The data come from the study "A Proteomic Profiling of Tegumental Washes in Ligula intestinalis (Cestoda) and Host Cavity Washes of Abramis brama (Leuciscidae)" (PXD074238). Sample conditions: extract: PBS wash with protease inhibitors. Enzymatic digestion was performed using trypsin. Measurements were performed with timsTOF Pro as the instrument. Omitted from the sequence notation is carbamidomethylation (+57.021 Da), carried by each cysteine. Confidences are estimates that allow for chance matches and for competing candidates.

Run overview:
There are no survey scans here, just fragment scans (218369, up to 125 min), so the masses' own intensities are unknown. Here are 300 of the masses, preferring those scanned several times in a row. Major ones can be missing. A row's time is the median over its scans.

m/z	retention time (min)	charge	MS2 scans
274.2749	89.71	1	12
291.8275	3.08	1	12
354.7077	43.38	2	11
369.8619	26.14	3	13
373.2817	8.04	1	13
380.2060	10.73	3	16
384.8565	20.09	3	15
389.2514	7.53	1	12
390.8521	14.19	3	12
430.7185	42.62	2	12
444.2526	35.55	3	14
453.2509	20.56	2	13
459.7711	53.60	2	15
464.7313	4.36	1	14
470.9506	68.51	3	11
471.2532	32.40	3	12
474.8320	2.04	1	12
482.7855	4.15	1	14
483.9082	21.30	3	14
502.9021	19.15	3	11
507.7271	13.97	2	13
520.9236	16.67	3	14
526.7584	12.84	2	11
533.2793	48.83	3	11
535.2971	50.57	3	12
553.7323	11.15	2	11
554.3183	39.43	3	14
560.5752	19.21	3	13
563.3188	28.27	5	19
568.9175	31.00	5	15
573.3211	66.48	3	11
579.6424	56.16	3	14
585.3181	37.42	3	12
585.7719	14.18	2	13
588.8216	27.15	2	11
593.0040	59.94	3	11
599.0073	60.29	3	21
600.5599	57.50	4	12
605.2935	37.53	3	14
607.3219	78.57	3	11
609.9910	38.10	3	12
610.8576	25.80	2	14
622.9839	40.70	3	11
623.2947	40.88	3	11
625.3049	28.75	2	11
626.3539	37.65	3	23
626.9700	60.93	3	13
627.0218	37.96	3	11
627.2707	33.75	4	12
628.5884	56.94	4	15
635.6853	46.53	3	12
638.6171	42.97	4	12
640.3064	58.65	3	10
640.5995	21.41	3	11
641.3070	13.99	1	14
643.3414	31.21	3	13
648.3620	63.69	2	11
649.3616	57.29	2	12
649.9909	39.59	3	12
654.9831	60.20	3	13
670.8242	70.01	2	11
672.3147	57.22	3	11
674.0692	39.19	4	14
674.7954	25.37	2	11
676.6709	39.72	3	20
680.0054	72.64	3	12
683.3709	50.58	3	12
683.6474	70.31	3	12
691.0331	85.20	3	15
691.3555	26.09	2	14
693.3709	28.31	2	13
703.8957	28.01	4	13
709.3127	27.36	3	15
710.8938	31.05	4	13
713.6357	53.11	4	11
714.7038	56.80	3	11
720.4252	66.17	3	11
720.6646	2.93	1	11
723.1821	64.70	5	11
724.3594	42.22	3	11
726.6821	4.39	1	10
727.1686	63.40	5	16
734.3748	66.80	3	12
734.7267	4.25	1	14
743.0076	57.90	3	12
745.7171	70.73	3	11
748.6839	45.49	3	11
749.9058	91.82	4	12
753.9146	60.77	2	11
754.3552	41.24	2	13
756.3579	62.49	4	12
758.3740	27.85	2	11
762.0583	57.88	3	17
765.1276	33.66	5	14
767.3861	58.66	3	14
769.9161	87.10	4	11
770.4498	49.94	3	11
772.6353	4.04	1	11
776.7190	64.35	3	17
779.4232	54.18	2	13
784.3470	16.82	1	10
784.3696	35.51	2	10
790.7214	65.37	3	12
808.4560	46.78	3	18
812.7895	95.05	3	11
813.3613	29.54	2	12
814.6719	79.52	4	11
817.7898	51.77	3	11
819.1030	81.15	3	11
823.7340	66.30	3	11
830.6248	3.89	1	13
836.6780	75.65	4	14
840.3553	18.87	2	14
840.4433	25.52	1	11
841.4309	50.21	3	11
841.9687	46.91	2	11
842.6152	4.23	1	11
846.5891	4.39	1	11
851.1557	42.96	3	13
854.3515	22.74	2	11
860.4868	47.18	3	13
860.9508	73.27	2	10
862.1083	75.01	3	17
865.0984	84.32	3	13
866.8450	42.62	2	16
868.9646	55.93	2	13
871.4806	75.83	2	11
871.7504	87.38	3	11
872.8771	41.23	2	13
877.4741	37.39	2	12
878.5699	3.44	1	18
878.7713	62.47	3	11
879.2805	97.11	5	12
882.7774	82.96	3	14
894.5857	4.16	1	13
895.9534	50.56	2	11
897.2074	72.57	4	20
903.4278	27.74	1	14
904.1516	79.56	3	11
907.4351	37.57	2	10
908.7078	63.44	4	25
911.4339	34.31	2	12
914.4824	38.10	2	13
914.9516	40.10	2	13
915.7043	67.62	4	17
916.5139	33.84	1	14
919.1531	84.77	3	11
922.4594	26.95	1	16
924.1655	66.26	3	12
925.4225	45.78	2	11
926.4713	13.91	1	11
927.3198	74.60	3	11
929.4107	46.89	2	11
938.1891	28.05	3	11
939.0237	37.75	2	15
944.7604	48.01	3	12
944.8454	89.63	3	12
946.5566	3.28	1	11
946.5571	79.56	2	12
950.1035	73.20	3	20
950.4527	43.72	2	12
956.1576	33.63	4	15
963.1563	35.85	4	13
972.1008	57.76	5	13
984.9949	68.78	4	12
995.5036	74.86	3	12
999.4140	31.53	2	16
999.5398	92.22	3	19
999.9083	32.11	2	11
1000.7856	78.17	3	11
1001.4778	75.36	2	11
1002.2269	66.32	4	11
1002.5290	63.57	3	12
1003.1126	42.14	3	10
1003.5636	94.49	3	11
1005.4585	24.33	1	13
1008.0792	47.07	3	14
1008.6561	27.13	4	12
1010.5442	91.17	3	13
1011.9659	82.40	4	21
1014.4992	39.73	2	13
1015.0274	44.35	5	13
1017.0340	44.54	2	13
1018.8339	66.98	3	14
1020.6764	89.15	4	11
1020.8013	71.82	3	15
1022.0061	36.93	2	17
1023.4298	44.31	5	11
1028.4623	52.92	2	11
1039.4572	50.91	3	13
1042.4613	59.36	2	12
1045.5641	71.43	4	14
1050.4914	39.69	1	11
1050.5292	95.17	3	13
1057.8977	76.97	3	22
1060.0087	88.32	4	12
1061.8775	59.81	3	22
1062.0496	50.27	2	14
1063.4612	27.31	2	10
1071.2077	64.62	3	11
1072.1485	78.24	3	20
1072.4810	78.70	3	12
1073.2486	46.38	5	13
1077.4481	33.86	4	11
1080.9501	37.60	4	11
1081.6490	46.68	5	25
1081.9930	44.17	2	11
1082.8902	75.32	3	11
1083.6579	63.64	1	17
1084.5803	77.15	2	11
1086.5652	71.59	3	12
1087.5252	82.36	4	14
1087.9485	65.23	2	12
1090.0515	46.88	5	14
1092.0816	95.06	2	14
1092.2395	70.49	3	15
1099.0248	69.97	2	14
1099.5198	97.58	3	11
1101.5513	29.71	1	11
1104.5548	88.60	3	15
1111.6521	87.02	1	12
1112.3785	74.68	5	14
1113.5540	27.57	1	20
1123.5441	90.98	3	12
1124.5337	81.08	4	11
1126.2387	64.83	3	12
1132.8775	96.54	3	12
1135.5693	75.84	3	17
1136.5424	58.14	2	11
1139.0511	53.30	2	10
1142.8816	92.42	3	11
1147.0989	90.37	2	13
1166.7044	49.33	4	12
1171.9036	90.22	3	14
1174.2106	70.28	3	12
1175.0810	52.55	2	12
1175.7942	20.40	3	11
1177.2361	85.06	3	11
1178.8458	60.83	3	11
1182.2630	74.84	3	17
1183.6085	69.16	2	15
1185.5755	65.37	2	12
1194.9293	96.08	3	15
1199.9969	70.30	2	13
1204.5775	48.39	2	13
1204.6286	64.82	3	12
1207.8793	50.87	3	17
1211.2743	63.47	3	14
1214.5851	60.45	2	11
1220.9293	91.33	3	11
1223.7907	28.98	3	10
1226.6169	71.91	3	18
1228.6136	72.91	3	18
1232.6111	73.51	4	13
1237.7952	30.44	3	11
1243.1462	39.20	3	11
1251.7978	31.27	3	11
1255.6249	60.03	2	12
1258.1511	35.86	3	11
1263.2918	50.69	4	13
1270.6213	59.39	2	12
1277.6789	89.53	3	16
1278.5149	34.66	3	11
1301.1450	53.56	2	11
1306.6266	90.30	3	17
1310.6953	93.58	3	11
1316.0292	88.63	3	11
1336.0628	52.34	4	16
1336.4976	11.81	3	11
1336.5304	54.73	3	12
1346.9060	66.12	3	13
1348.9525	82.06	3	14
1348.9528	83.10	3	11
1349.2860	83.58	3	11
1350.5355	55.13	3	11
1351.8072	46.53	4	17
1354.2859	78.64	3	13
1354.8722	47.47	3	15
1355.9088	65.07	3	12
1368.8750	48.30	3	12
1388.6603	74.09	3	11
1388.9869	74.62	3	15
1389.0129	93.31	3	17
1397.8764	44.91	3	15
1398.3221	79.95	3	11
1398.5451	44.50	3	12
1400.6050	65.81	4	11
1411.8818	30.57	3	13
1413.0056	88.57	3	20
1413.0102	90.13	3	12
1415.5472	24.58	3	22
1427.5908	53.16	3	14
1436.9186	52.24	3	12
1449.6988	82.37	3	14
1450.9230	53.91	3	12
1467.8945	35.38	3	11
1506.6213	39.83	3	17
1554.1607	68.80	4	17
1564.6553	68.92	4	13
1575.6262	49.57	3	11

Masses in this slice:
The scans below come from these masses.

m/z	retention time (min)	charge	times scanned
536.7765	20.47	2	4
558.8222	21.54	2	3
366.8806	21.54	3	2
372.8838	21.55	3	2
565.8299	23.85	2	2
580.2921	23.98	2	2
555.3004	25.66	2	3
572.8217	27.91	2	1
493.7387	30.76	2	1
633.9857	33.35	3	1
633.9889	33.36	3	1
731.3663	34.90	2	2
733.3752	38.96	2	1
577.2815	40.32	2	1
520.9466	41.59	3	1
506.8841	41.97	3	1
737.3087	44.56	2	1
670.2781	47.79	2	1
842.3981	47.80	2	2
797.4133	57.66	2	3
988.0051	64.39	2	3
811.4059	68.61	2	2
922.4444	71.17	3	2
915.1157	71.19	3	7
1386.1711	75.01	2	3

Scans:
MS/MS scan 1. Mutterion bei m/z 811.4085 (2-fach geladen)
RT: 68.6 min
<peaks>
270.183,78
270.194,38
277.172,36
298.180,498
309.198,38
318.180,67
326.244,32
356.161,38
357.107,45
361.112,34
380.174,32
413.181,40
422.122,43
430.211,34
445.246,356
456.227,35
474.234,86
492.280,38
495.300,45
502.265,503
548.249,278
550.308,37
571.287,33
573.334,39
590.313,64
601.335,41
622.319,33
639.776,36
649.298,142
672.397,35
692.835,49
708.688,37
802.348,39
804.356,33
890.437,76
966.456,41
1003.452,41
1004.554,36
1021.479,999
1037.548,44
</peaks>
Candidates:
#1 (fo)-GVLFGVPGAFTPGCSK 0.40
#2 anything else 0.60
Annotation:
m/z 270.183: a3
m/z 298.180: b3
m/z 318.180: int LFG
m/z 445.246: b4
m/z 474.234: int PGAFT
m/z 502.265: b5
m/z 548.249: y5
m/z 571.287: int PGAFTP
m/z 601.335: b6
m/z 649.298: y6
m/z 1021.479: y10

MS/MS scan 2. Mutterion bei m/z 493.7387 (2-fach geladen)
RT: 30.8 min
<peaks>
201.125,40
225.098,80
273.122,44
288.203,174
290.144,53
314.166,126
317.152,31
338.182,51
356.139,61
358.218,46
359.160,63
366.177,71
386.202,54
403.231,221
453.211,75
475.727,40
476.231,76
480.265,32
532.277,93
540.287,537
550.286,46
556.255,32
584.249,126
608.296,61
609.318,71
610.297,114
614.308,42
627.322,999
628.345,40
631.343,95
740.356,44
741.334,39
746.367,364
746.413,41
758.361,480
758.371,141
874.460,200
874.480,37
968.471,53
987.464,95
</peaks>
Candidates:
#1 (fo)-TVMSHLDR 0.90
Annotation:
m/z 201.125: a2
m/z 225.098: int SH
m/z 273.122: y2-NH3
m/z 290.144: y2
m/z 314.166: y5^2
m/z 338.182: int SHL
m/z 356.139: int MSH
m/z 366.177: int HLD
m/z 386.202: y3-NH3
m/z 403.231: y3
m/z 453.211: int SHLD
m/z 540.287: y4
m/z 556.255: a5
m/z 584.249: b5
m/z 609.318: y5-H2O
m/z 610.297: y5-NH3
m/z 627.322: y5
m/z 740.356: y6-H2O
m/z 741.334: y6-NH3
m/z 758.361: y6

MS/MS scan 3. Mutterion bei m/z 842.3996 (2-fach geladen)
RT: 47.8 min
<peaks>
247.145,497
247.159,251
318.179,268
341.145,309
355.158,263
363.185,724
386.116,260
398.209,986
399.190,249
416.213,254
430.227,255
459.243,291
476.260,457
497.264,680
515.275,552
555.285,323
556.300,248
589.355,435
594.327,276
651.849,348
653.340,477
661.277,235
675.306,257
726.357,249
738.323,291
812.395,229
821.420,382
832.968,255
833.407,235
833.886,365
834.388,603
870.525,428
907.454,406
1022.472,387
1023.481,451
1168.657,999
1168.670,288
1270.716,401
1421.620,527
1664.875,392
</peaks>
Candidates:
#1 VFANTEDSACLLGMR 0.99
Annotation:
m/z 247.145: b2
m/z 318.179: b3
m/z 363.185: y3
m/z 459.243: y4-NH3
m/z 476.260: y4
m/z 589.355: y5
m/z 675.306: y12-NH3^2
m/z 833.886: p-NH3^2
m/z 834.388: p-NH3^2+i
m/z 907.454: y8
m/z 1022.472: y9
m/z 1023.481: y9+i

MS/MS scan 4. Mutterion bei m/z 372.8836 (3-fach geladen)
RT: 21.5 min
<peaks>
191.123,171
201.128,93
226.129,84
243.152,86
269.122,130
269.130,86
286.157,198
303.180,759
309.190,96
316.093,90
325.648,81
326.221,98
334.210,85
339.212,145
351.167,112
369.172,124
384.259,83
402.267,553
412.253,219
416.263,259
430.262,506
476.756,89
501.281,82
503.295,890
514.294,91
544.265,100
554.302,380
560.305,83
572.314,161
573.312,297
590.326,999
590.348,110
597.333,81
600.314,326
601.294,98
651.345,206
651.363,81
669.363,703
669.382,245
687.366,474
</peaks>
Candidates:
#1 KTSIPSSLQR 0.99
Annotation:
m/z 303.180: y2
m/z 412.253: b4-H2O
m/z 416.263: y3
m/z 430.262: b4
m/z 503.295: y4
m/z 572.314: y5-H2O
m/z 590.326: y5
m/z 597.333: b6-NH3
m/z 669.363: y6-H2O
m/z 687.366: y6

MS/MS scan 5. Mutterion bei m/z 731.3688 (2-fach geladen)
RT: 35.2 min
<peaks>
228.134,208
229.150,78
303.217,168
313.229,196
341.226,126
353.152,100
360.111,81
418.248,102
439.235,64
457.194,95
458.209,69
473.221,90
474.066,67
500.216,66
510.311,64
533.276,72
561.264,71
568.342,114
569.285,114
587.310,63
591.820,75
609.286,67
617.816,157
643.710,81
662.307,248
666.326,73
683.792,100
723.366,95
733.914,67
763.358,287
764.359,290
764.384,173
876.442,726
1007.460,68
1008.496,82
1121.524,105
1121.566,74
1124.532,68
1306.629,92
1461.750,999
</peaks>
Candidates:
#1 GVAINMITEDDKR 0.99
Annotation:
m/z 228.134: b3
m/z 303.217: y2
m/z 418.248: y3
m/z 533.276: y4
m/z 561.264: y9^2
m/z 569.285: b6-NH3
m/z 609.286: y10-NH3^2
m/z 617.816: y10^2
m/z 662.307: y5
m/z 763.358: y6
m/z 876.442: y7
m/z 1121.524: y9

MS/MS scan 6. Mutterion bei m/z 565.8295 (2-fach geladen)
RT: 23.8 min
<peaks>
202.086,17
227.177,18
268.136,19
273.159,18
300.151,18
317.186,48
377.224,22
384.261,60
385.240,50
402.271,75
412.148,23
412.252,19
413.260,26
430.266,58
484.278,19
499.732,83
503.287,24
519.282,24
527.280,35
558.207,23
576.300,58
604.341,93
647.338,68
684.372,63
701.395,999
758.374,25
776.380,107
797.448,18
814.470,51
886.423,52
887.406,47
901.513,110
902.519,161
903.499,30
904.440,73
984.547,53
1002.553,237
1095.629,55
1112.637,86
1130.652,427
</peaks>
Candidates:
#1 KTSIPSSLQR(me) 0.80
#2 anything else 0.20
Annotation:
m/z 300.151: b3-NH3
m/z 317.186: b3
m/z 402.271: a4
m/z 412.252: b4-H2O
m/z 430.266: b4
m/z 604.341: y5
m/z 684.372: y6-NH3
m/z 701.395: b7
m/z 797.448: b8-NH3
m/z 814.470: b8
m/z 901.513: y8
m/z 984.547: y9-H2O
m/z 1002.553: y9
m/z 1130.652: p

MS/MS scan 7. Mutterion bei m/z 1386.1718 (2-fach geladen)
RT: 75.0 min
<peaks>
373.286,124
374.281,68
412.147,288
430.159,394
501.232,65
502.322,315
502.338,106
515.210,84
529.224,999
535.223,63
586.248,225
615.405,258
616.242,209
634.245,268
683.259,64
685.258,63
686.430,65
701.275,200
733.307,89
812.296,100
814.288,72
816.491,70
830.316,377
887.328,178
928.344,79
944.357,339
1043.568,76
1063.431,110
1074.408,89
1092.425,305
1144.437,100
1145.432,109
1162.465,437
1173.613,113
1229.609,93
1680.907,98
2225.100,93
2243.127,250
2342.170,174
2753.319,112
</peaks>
Candidates:
#1 (fo)-DATNVGDEGGFAPNILENNEALELLK 0.90
Annotation:
m/z 373.286: y3
m/z 412.147: b4-H2O
m/z 430.159: b4
m/z 501.232: a5
m/z 502.322: y4
m/z 529.224: b5
m/z 586.248: b6
m/z 615.405: y5
m/z 683.259: b7-H2O
m/z 701.275: b7
m/z 812.296: b8-H2O
m/z 830.316: b8
m/z 887.328: b9
m/z 944.357: b10
m/z 1043.568: y9
m/z 1074.408: b11-NH3
m/z 1144.437: b12-H2O
m/z 1145.432: b12-NH3
m/z 1162.465: b12
m/z 1680.907: y15
m/z 2225.100: y21-H2O
m/z 2243.127: y21
m/z 2342.170: y22

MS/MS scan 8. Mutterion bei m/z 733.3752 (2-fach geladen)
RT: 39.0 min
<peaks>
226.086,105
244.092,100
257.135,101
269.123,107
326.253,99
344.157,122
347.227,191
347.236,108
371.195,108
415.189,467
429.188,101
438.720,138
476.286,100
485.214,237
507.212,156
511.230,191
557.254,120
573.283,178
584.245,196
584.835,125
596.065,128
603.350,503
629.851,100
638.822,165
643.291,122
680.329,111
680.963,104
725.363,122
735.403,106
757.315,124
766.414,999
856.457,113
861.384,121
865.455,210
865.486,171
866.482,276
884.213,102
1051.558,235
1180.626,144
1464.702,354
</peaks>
Candidates:
#1 ATNQWVYGAQSIK 0.90
Annotation:
m/z 269.123: b3-H2O
m/z 344.157: int TNQ
m/z 347.227: y3
m/z 415.189: b4
m/z 429.188: int NQW
m/z 584.245: b5-NH3
m/z 603.350: y6
m/z 638.822: y11-NH3^2
m/z 766.414: y7
m/z 865.486: y8
m/z 1051.558: y9

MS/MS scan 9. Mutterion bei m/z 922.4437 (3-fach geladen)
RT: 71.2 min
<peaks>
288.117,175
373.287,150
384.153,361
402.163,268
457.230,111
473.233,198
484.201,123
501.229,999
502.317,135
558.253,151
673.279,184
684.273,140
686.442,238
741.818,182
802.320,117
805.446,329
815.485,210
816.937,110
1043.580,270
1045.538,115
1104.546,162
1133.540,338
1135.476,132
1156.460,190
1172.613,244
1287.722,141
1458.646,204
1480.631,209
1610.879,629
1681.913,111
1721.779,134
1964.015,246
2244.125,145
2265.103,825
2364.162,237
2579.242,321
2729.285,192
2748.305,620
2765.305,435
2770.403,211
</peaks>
Candidates: no confident match

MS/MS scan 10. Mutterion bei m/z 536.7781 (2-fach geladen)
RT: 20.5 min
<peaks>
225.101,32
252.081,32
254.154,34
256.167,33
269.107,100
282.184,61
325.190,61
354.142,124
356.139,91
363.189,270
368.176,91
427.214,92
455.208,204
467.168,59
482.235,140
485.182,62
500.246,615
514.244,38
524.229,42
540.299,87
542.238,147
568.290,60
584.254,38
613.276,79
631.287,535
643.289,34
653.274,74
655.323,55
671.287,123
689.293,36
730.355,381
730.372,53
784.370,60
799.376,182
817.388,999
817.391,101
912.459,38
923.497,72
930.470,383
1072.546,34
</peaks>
Candidates:
#1 AALSVMHSEK 0.99
Annotation:
m/z 256.167: b3
m/z 269.107: int MH
m/z 325.190: b4-H2O
m/z 354.142: int HSE
m/z 356.139: int MHS
m/z 363.189: y3
m/z 368.176: int VMH
m/z 455.208: int SVMH
m/z 482.235: y4-H2O
m/z 485.182: int MHSE
m/z 500.246: y4
m/z 613.276: y5-H2O
m/z 631.287: y5
m/z 730.355: y6
m/z 799.376: y7-H2O
m/z 817.388: y7
m/z 912.459: y8-H2O
m/z 930.470: y8
m/z 1072.546: p

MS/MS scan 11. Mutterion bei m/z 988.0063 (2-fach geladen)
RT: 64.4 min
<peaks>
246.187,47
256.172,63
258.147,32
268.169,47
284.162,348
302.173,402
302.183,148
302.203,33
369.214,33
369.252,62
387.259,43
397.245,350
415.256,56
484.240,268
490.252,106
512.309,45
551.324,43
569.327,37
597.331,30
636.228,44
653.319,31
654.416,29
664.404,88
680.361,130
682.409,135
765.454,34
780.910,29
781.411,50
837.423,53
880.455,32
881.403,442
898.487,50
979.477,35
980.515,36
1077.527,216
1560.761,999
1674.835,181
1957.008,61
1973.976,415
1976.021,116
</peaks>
Candidates:
#1 SLTLPGLSEPVPMYEDVK 0.99
Annotation:
m/z 258.147: int GLS
m/z 284.162: b3-H2O
m/z 302.173: b3
m/z 369.214: int TLPG
m/z 387.259: a4
m/z 397.245: b4-H2O
m/z 415.256: b4
m/z 484.240: int PGLSE
m/z 490.252: y4
m/z 512.309: b5
m/z 551.324: b6-H2O
m/z 569.327: b6
m/z 653.319: y5
m/z 654.416: a7
m/z 664.404: b7-H2O
m/z 682.409: b7
m/z 837.423: y15^2
m/z 881.403: y7
m/z 898.487: b9
m/z 979.477: p-NH3^2
m/z 1077.527: y9
m/z 1560.761: y14

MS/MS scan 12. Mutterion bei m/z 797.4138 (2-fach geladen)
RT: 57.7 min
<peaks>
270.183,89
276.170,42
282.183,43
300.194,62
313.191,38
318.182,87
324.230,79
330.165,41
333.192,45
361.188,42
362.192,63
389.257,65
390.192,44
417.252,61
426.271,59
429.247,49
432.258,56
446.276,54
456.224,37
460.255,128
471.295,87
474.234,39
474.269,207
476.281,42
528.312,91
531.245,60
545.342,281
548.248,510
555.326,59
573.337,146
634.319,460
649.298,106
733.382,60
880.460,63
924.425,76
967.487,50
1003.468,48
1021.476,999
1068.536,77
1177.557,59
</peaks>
Candidates:
#1 GVLFGVPGAFTPGCSK 0.90
Annotation:
m/z 270.183: b3
m/z 318.182: int LFG
m/z 389.257: a4
m/z 417.252: b4
m/z 446.276: a5
m/z 474.234: int PGAFT
m/z 474.269: b5
m/z 545.342: a6
m/z 548.248: y5
m/z 555.326: b6-H2O
m/z 573.337: b6
m/z 649.298: y6
m/z 924.425: y9
m/z 1003.468: y10-H2O
m/z 1021.476: y10
m/z 1177.557: y12

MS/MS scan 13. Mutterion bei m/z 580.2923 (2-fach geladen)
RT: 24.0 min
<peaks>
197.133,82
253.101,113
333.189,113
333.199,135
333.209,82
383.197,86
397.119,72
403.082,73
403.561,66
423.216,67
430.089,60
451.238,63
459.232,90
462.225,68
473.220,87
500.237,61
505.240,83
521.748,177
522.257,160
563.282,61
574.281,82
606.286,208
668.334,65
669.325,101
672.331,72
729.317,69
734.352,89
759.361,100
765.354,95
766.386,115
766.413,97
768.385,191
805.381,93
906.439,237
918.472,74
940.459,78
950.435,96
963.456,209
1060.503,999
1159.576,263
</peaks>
Candidates:
#1 VPGTAQTGDWK 0.99
Annotation:
m/z 333.189: y2
m/z 473.220: y9-H2O^2
m/z 505.240: y4
m/z 521.748: y10-H2O^2
m/z 606.286: y5
m/z 734.352: y6
m/z 805.381: y7
m/z 906.439: y8
m/z 963.456: y9
m/z 1060.503: y10
m/z 1159.576: p

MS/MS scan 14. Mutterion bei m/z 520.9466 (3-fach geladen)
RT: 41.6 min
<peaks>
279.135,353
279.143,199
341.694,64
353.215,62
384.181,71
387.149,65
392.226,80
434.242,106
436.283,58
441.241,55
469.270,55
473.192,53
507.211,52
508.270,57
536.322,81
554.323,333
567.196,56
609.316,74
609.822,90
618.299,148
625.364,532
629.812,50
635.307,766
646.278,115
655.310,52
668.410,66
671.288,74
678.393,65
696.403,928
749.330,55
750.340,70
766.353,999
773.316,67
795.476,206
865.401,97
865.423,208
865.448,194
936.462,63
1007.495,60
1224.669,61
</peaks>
Candidates:
#1 ASGKPIAAVMNSWTK 0.99
Annotation:
m/z 353.215: int PIAA
m/z 434.242: y3
m/z 441.241: b5
m/z 536.322: b6-H2O
m/z 554.323: b6
m/z 609.316: y11^2
m/z 609.822: y11^2+i
m/z 618.299: y5-NH3
m/z 625.364: b7
m/z 635.307: y5
m/z 668.410: a8
m/z 678.393: b8-H2O
m/z 696.403: b8
m/z 749.330: y6-NH3
m/z 766.353: y6
m/z 795.476: b9
m/z 865.423: y7
m/z 936.462: y8
m/z 1007.495: y9

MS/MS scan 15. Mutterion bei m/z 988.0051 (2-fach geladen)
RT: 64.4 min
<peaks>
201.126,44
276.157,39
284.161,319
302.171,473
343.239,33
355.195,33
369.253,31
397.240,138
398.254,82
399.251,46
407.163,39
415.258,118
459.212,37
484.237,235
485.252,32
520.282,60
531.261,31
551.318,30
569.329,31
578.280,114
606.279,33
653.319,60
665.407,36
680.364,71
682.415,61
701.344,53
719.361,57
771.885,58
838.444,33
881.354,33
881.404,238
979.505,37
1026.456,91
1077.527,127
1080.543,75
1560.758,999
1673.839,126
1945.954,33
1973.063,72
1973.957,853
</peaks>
The same precursor as scan 11 and at about the same time. The peaks in common include scan 11's b3, b4, b6, b7, y5, y7, y9 and y14.
Candidates:
#1 SLTLPGLSEPVPMYEDVK 0.90
Annotation:
m/z 201.126: b2
m/z 284.161: b3-H2O
m/z 302.171: b3
m/z 355.195: int PGLS
m/z 397.240: b4-H2O
m/z 415.258: b4
m/z 484.237: int PGLSE
m/z 551.318: b6-H2O
m/z 569.329: b6
m/z 653.319: y5
m/z 682.415: b7
m/z 771.885: y14-H2O^2
m/z 881.404: y7
m/z 979.505: p-NH3^2
m/z 1077.527: y9
m/z 1560.758: y14
m/z 1673.839: y15

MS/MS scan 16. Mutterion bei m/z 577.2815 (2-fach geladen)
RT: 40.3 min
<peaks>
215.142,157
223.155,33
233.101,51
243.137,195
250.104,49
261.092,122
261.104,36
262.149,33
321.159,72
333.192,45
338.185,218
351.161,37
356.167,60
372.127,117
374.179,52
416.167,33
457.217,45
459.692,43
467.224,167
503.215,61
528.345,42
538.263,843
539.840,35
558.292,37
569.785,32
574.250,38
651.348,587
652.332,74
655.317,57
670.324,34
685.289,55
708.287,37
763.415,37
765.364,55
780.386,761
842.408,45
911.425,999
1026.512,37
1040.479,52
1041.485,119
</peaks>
Candidates:
#1 LEMEIAEYR 0.99
Annotation:
m/z 215.142: a2
m/z 243.137: b2
m/z 261.092: int EM
m/z 321.159: y2-NH3
m/z 338.185: y2
m/z 356.167: b3-H2O
m/z 374.179: b3
m/z 467.224: y3
m/z 503.215: b4
m/z 538.263: y4
m/z 651.348: y5
m/z 780.386: y6
m/z 911.425: y7
m/z 1040.479: y8

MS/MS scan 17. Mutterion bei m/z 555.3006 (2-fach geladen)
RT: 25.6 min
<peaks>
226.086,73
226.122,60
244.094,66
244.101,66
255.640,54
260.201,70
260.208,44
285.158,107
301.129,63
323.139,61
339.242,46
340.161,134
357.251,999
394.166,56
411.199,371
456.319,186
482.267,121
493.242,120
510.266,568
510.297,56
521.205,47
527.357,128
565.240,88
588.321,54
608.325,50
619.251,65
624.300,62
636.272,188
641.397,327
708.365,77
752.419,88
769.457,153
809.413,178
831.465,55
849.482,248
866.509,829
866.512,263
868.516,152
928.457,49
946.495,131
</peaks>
Candidates:
#1 ENPQNAVPIK 0.99
Annotation:
m/z 226.086: b2-H2O
m/z 244.094: b2
m/z 260.201: y2
m/z 285.158: int NAV
m/z 323.139: b3-H2O
m/z 339.242: y3-H2O
m/z 340.161: int NPQ
m/z 357.251: y3
m/z 411.199: int PQNA
m/z 456.319: y4
m/z 482.267: y9-NH3^2
m/z 510.266: int PQNAV
m/z 527.357: y5
m/z 565.240: b5-H2O
m/z 636.272: b6-H2O
m/z 641.397: y6
m/z 752.419: y7-NH3
m/z 769.457: y7
m/z 849.482: y8-NH3
m/z 866.509: y8

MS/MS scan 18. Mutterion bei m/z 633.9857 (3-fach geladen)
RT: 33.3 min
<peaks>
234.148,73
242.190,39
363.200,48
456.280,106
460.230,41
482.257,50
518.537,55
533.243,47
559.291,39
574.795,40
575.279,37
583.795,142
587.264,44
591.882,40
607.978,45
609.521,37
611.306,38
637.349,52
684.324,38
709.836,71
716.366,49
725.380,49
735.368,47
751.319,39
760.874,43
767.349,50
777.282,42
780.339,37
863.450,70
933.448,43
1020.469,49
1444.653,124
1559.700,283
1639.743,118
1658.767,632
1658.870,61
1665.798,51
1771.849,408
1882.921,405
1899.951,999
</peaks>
Candidates:
#1 KIVDYDGNRDLETFSK 0.99
Annotation:
m/z 234.148: y2
m/z 242.190: b2
m/z 363.200: y3-H2O
m/z 456.280: b4
m/z 482.257: y4
m/z 574.795: y10-H2O^2
m/z 575.279: y10-NH3^2
m/z 583.795: y10^2
m/z 611.306: y5
m/z 709.836: b12^2
m/z 716.366: b6-H2O
m/z 780.339: y13^2
m/z 1444.653: y12
m/z 1559.700: y13
m/z 1658.767: y14
m/z 1771.849: y15
m/z 1899.951: p

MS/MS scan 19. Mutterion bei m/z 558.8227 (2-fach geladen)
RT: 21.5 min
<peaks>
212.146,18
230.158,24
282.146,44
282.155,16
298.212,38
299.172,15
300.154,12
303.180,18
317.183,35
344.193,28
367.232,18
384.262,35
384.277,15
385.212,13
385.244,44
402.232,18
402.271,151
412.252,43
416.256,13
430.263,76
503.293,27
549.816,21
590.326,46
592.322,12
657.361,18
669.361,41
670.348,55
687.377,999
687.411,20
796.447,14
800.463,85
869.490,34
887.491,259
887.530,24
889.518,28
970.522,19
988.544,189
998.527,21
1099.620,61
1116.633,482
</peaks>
The same neutral mass as scan 4, in a different charge state and at about the same time. Recurring here: scan 4's b4, y2, y3, y4, y5 and y6.
Candidates:
#1 KTSIPSSLQR 0.99
Annotation:
m/z 299.172: b3-H2O
m/z 300.154: b3-NH3
m/z 303.180: y2
m/z 317.183: b3
m/z 344.193: y6^2
m/z 402.271: a4
m/z 412.252: b4-H2O
m/z 416.256: y3
m/z 430.263: b4
m/z 503.293: y4
m/z 549.816: p-H2O^2
m/z 590.326: y5
m/z 669.361: y6-H2O
m/z 670.348: y6-NH3
m/z 687.377: y6
m/z 796.447: b8-H2O
m/z 800.463: y7
m/z 869.490: y8-H2O
m/z 887.491: y8
m/z 970.522: y9-H2O
m/z 988.544: y9
m/z 1116.633: p

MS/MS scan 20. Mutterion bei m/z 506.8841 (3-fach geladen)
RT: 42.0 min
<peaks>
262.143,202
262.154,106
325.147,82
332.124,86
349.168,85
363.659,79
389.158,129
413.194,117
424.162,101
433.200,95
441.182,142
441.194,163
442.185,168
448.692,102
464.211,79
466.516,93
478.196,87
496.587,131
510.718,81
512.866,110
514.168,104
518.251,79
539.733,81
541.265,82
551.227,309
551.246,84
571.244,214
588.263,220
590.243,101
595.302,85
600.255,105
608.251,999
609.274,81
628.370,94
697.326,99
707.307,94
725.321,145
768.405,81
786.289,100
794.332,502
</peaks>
Candidates:
#1 (fo)-QFHFHWGSSDDK 0.85
#2 anything else 0.15
Annotation:
m/z 262.143: y2
m/z 389.158: y7-NH3^2
m/z 413.194: a3
m/z 424.162: b3-NH3
m/z 441.182: b3
m/z 539.733: y9^2
m/z 551.227: y5
m/z 588.263: b4
m/z 590.243: y6-H2O
m/z 608.251: y6
m/z 697.326: a5
m/z 707.307: b5-H2O
m/z 725.321: b5
m/z 794.332: y7

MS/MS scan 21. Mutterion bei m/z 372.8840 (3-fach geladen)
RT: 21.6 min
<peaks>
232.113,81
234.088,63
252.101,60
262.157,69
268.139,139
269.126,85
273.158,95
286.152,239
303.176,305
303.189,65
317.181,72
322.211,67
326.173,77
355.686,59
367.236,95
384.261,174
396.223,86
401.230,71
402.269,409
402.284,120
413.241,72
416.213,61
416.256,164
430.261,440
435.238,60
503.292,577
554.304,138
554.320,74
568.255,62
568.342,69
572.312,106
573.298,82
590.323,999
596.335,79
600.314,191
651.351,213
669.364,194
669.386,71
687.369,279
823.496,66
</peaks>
The same neutral mass as scan 19, in a different charge state and at about the same time. Recurring here: scan 19's b3, b4, y2, y3, y4, y5 and y6.
Candidates:
#1 KTSIPSSLQR 0.99
Annotation:
m/z 286.152: y2-NH3
m/z 303.176: y2
m/z 317.181: b3
m/z 402.269: a4
m/z 413.241: b4-NH3
m/z 416.213: int SSLQ
m/z 416.256: y3
m/z 430.261: b4
m/z 435.238: y8-H2O^2
m/z 503.292: y4
m/z 572.312: y5-H2O
m/z 573.298: y5-NH3
m/z 590.323: y5
m/z 596.335: b6-H2O
m/z 669.364: y6-H2O
m/z 687.369: y6

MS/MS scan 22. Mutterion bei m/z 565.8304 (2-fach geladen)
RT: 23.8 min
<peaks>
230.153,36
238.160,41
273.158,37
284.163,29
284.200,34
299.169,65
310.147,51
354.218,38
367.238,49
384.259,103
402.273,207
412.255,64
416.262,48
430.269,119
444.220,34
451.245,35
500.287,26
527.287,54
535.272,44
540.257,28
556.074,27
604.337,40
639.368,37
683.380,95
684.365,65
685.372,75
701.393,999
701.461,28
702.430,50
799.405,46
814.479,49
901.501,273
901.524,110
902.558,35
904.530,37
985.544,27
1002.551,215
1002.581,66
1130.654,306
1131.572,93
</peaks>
Against scan 19, the neutral mass is about 14.02 Da heavier. The peaks in common include scan 19's b4. Moved by the same mass: that scan's y5 to 604.337, y8 to 901.501, y9 to 1002.551.
Candidates:
#1 KTSIPSSLQR(me) 0.70
#2 anything else 0.30
Annotation:
m/z 230.153: b2
m/z 299.169: b3-H2O
m/z 402.273: a4
m/z 412.255: b4-H2O
m/z 430.269: b4
m/z 500.287: y4-NH3
m/z 604.337: y5
m/z 683.380: b7-H2O
m/z 684.365: b7-NH3
m/z 701.393: b7
m/z 814.479: b8
m/z 901.501: y8
m/z 985.544: y9-NH3
m/z 1002.551: y9

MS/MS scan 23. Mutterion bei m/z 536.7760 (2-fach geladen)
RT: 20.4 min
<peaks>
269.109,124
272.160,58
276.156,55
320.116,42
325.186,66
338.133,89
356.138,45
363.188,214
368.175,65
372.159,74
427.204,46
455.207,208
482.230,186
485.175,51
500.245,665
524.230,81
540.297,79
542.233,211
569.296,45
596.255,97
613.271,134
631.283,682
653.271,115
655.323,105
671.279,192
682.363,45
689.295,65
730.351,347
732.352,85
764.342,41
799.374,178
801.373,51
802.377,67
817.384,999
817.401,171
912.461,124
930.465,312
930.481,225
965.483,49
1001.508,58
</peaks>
The same precursor as scan 10 and at about the same time. Recurring here: scan 10's y3, y4, y5, y6, y7 and y8.
Candidates:
#1 AALSVMHSEK 0.99
Annotation:
m/z 272.160: int ALS
m/z 276.156: y2
m/z 325.186: b4-H2O
m/z 356.138: int MHS
m/z 363.188: y3
m/z 368.175: int VMH
m/z 455.207: int SVMH
m/z 482.230: y4-H2O
m/z 500.245: y4
m/z 613.271: y5-H2O
m/z 631.283: y5
m/z 730.351: y6
m/z 799.374: y7-H2O
m/z 817.384: y7
m/z 912.461: y8-H2O
m/z 930.465: y8
m/z 1001.508: y9

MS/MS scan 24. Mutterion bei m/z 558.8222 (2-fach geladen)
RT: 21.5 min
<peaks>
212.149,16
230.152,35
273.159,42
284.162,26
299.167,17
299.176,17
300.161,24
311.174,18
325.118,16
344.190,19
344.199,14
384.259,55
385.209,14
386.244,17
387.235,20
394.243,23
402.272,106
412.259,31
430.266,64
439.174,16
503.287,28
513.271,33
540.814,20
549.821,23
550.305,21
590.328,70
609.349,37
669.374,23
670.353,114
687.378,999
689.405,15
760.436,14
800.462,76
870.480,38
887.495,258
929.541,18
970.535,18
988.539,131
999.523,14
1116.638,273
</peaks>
The same neutral mass as scan 21, in a different charge state and at about the same time. Recurring here: scan 21's b4, y4, y5 and y6.
Candidates:
#1 KTSIPSSLQR 0.99
Annotation:
m/z 230.152: b2
m/z 299.167: b3-H2O
m/z 300.161: b3-NH3
m/z 344.190: y6^2
m/z 385.209: int SIPS
m/z 402.272: a4
m/z 412.259: b4-H2O
m/z 430.266: b4
m/z 503.287: y4
m/z 549.821: p-H2O^2
m/z 550.305: p-NH3^2
m/z 590.328: y5
m/z 669.374: y6-H2O
m/z 670.353: y6-NH3
m/z 687.378: y6
m/z 800.462: y7
m/z 870.480: y8-NH3
m/z 887.495: y8
m/z 970.535: y9-H2O
m/z 988.539: y9
m/z 1116.638: p

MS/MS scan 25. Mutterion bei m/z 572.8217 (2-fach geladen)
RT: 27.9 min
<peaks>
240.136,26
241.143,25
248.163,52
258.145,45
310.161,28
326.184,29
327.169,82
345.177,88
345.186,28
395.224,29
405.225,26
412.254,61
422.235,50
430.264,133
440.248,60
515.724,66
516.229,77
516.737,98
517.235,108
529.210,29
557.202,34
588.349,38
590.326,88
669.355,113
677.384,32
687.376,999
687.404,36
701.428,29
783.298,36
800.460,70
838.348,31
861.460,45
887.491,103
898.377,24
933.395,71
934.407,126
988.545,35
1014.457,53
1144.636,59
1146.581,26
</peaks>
Candidates:
#1 K(fo)TSIPSSLQR 0.45
#2 (fo)-KTSIPSSLQR 0.45
The peaks do not settle the modification site.
Annotation for the first candidate:
m/z 240.136: b2-H2O
m/z 258.145: b2
m/z 327.169: b3-H2O
m/z 345.177: b3
m/z 440.248: b4-H2O
m/z 590.326: y5
m/z 687.376: y6
m/z 800.460: y7
m/z 887.491: y8
m/z 988.545: y9
m/z 1144.636: p

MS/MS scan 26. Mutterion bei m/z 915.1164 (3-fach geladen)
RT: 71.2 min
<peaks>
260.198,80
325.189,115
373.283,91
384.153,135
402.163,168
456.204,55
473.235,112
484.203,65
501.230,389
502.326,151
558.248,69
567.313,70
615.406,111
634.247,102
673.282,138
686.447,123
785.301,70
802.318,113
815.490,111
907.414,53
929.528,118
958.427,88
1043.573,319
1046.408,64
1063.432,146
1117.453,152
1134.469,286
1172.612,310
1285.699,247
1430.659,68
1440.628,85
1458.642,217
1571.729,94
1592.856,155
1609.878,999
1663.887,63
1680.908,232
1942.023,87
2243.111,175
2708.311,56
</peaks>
Compared with scan 7, this peptide measures about 28.00 Da lighter. Shared peaks include scan 7's y3, y4, y5, y9, y15 and y21. Moved by the same mass: that scan's b4 to 402.163, b5 to 501.230, b6 to 558.248, b7 to 673.282, b8 to 802.318.
Candidates:
#1 DATNVGDEGGFAPNILENNEALELLK 0.99
Annotation:
m/z 260.198: y2
m/z 325.189: int PNI
m/z 373.283: y3
m/z 384.153: b4-H2O
m/z 402.163: b4
m/z 473.235: a5
m/z 484.203: b5-NH3
m/z 501.230: b5
m/z 502.326: y4
m/z 558.248: b6
m/z 567.313: int PNILE
m/z 615.406: y5
m/z 673.282: b7
m/z 686.447: y6
m/z 785.301: b8-NH3
m/z 802.318: b8
m/z 815.490: y7
m/z 929.528: y8
m/z 1043.573: y9
m/z 1046.408: b11-NH3
m/z 1063.432: b11
m/z 1117.453: b12-NH3
m/z 1134.469: b12
m/z 1172.612: y10
m/z 1285.699: y11
m/z 1430.659: a15
m/z 1440.628: b15-H2O
m/z 1458.642: b15
m/z 1571.729: b16
m/z 1592.856: y14-NH3
m/z 1609.878: y14
m/z 1663.887: y15-NH3
m/z 1680.908: y15
m/z 1942.023: y18
m/z 2243.111: y21

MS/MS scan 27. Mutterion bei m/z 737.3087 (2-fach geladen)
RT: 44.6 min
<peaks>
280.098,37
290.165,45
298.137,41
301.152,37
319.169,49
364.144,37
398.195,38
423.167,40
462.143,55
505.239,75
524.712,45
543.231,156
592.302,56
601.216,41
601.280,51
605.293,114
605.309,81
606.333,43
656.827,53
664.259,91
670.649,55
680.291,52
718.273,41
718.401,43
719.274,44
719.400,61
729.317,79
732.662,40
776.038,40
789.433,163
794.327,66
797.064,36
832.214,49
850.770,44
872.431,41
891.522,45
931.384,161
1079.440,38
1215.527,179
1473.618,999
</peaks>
Against scan 20, the neutral mass is about 45.03 Da lighter. The peaks in common include that scan's y7. Moved by the same mass: scan 20's b4 to 543.231, b5 to 680.291.
Candidates:
#1 (pyro)-QFHFHWGSSDDK 0.90
Annotation:
m/z 543.231: b4
m/z 664.259: b11^2
m/z 680.291: b5
m/z 794.327: y7
m/z 931.384: y8
m/z 1079.440: b9-H2O
m/z 1473.618: p

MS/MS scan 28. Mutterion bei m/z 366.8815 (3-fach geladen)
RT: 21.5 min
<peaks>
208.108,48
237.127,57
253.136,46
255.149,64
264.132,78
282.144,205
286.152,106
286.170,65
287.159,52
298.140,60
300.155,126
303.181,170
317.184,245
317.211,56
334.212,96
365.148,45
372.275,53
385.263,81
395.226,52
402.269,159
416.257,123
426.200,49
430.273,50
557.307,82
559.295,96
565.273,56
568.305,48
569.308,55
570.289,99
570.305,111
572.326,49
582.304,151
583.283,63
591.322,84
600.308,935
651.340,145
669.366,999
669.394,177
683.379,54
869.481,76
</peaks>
Candidates:
#1 KTSIPS(-h2o)SLQR 0.45
#2 KTSIPSS(-h2o)LQR 0.45
The peaks do not settle the modification site.
Annotation for the first candidate:
m/z 286.152: y2-NH3
m/z 300.155: b3-NH3
m/z 303.181: y2
m/z 317.184: b3
m/z 416.257: y3
m/z 430.273: b4
m/z 572.326: y5
m/z 669.366: y6
m/z 683.379: b7
m/z 869.481: y8

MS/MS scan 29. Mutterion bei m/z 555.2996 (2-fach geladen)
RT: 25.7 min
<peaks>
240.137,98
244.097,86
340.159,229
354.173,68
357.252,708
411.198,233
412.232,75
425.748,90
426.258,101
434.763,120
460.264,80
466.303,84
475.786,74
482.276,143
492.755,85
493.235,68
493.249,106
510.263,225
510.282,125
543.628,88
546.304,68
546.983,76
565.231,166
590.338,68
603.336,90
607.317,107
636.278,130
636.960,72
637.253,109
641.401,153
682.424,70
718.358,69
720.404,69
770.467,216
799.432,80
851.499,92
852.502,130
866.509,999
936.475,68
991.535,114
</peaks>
Same precursor as scan 17 and at about the same time. The peaks in common include scan 17's b2, y3, y6 and y8.
Candidates:
#1 ENPQNAVPIK 0.90
Annotation:
m/z 244.097: b2
m/z 340.159: int NPQ
m/z 357.252: y3
m/z 411.198: int PQNA
m/z 482.276: y9-NH3^2
m/z 546.304: p-H2O^2
m/z 565.231: b5-H2O
m/z 607.317: int PQNAVP
m/z 636.278: b6-H2O
m/z 637.253: b6-NH3
m/z 641.401: y6
m/z 866.509: y8

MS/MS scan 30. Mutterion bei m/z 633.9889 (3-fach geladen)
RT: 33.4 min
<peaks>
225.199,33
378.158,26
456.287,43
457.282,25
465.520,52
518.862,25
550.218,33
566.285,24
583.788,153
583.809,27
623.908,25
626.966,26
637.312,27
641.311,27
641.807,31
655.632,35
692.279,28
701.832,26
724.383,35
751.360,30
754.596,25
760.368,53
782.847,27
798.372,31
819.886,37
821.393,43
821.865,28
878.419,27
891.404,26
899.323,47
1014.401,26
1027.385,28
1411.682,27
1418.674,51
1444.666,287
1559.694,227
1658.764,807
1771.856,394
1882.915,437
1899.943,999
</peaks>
Same precursor as scan 18 and at about the same time. The peaks in common include scan 18's b4, y10^2, y12, y13, y14 and y15.
Candidates:
#1 KIVDYDGNRDLETFSK 0.99
Annotation:
m/z 456.287: b4
m/z 583.788: y10^2
m/z 641.311: y11^2
m/z 641.807: y11^2+i
m/z 724.383: y6
m/z 751.360: b13-H2O^2
m/z 760.368: b13^2
m/z 821.393: y7-H2O
m/z 1418.674: b12
m/z 1444.666: y12
m/z 1559.694: y13
m/z 1658.764: y14
m/z 1771.856: y15
m/z 1899.943: p

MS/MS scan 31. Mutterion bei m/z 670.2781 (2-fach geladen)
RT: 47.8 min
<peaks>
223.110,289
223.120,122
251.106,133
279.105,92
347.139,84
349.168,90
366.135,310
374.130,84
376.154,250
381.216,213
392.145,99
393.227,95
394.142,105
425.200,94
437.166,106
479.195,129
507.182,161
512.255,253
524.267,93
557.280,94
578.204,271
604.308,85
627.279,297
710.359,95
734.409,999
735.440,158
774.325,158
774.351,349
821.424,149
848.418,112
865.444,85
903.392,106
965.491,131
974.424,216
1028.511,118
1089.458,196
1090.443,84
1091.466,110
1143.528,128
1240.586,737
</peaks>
Candidates:
#1 SYN(deam)AEFDMFSK 0.99
Annotation:
m/z 223.110: a2
m/z 251.106: b2
m/z 366.135: b3
m/z 381.216: y3
m/z 392.145: int EFD
m/z 394.142: int FDM
m/z 437.166: b4
m/z 512.255: y4
m/z 627.279: y5
m/z 774.351: y6
m/z 903.392: y7
m/z 974.424: y8
m/z 1089.458: y9

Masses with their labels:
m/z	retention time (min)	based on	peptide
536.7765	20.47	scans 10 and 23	AALSVMHSEK
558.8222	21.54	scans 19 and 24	KTSIPSSLQR
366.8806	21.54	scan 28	KTSIPS(-h2o)SLQR (site uncertain)
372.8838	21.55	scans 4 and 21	KTSIPSSLQR
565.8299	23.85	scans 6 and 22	KTSIPSSLQR(me) (uncertain)
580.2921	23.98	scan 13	VPGTAQTGDWK
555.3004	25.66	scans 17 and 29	ENPQNAVPIK
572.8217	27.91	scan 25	K(fo)TSIPSSLQR (site uncertain)
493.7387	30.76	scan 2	(fo)-TVMSHLDR
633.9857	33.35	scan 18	KIVDYDGNRDLETFSK
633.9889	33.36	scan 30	KIVDYDGNRDLETFSK
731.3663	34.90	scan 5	GVAINMITEDDKR
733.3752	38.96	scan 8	ATNQWVYGAQSIK
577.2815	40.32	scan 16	LEMEIAEYR
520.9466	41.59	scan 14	ASGKPIAAVMNSWTK
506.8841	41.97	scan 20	(fo)-QFHFHWGSSDDK
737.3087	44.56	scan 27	(pyro)-QFHFHWGSSDDK
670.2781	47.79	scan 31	SYN(deam)AEFDMFSK
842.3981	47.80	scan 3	VFANTEDSACLLGMR
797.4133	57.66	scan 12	GVLFGVPGAFTPGCSK
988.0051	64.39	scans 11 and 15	SLTLPGLSEPVPMYEDVK
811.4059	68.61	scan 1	(fo)-GVLFGVPGAFTPGCSK (only a guess)
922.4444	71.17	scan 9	unassigned
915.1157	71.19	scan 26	DATNVGDEGGFAPNILENNEALELLK
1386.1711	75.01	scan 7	(fo)-DATNVGDEGGFAPNILENNEALELLK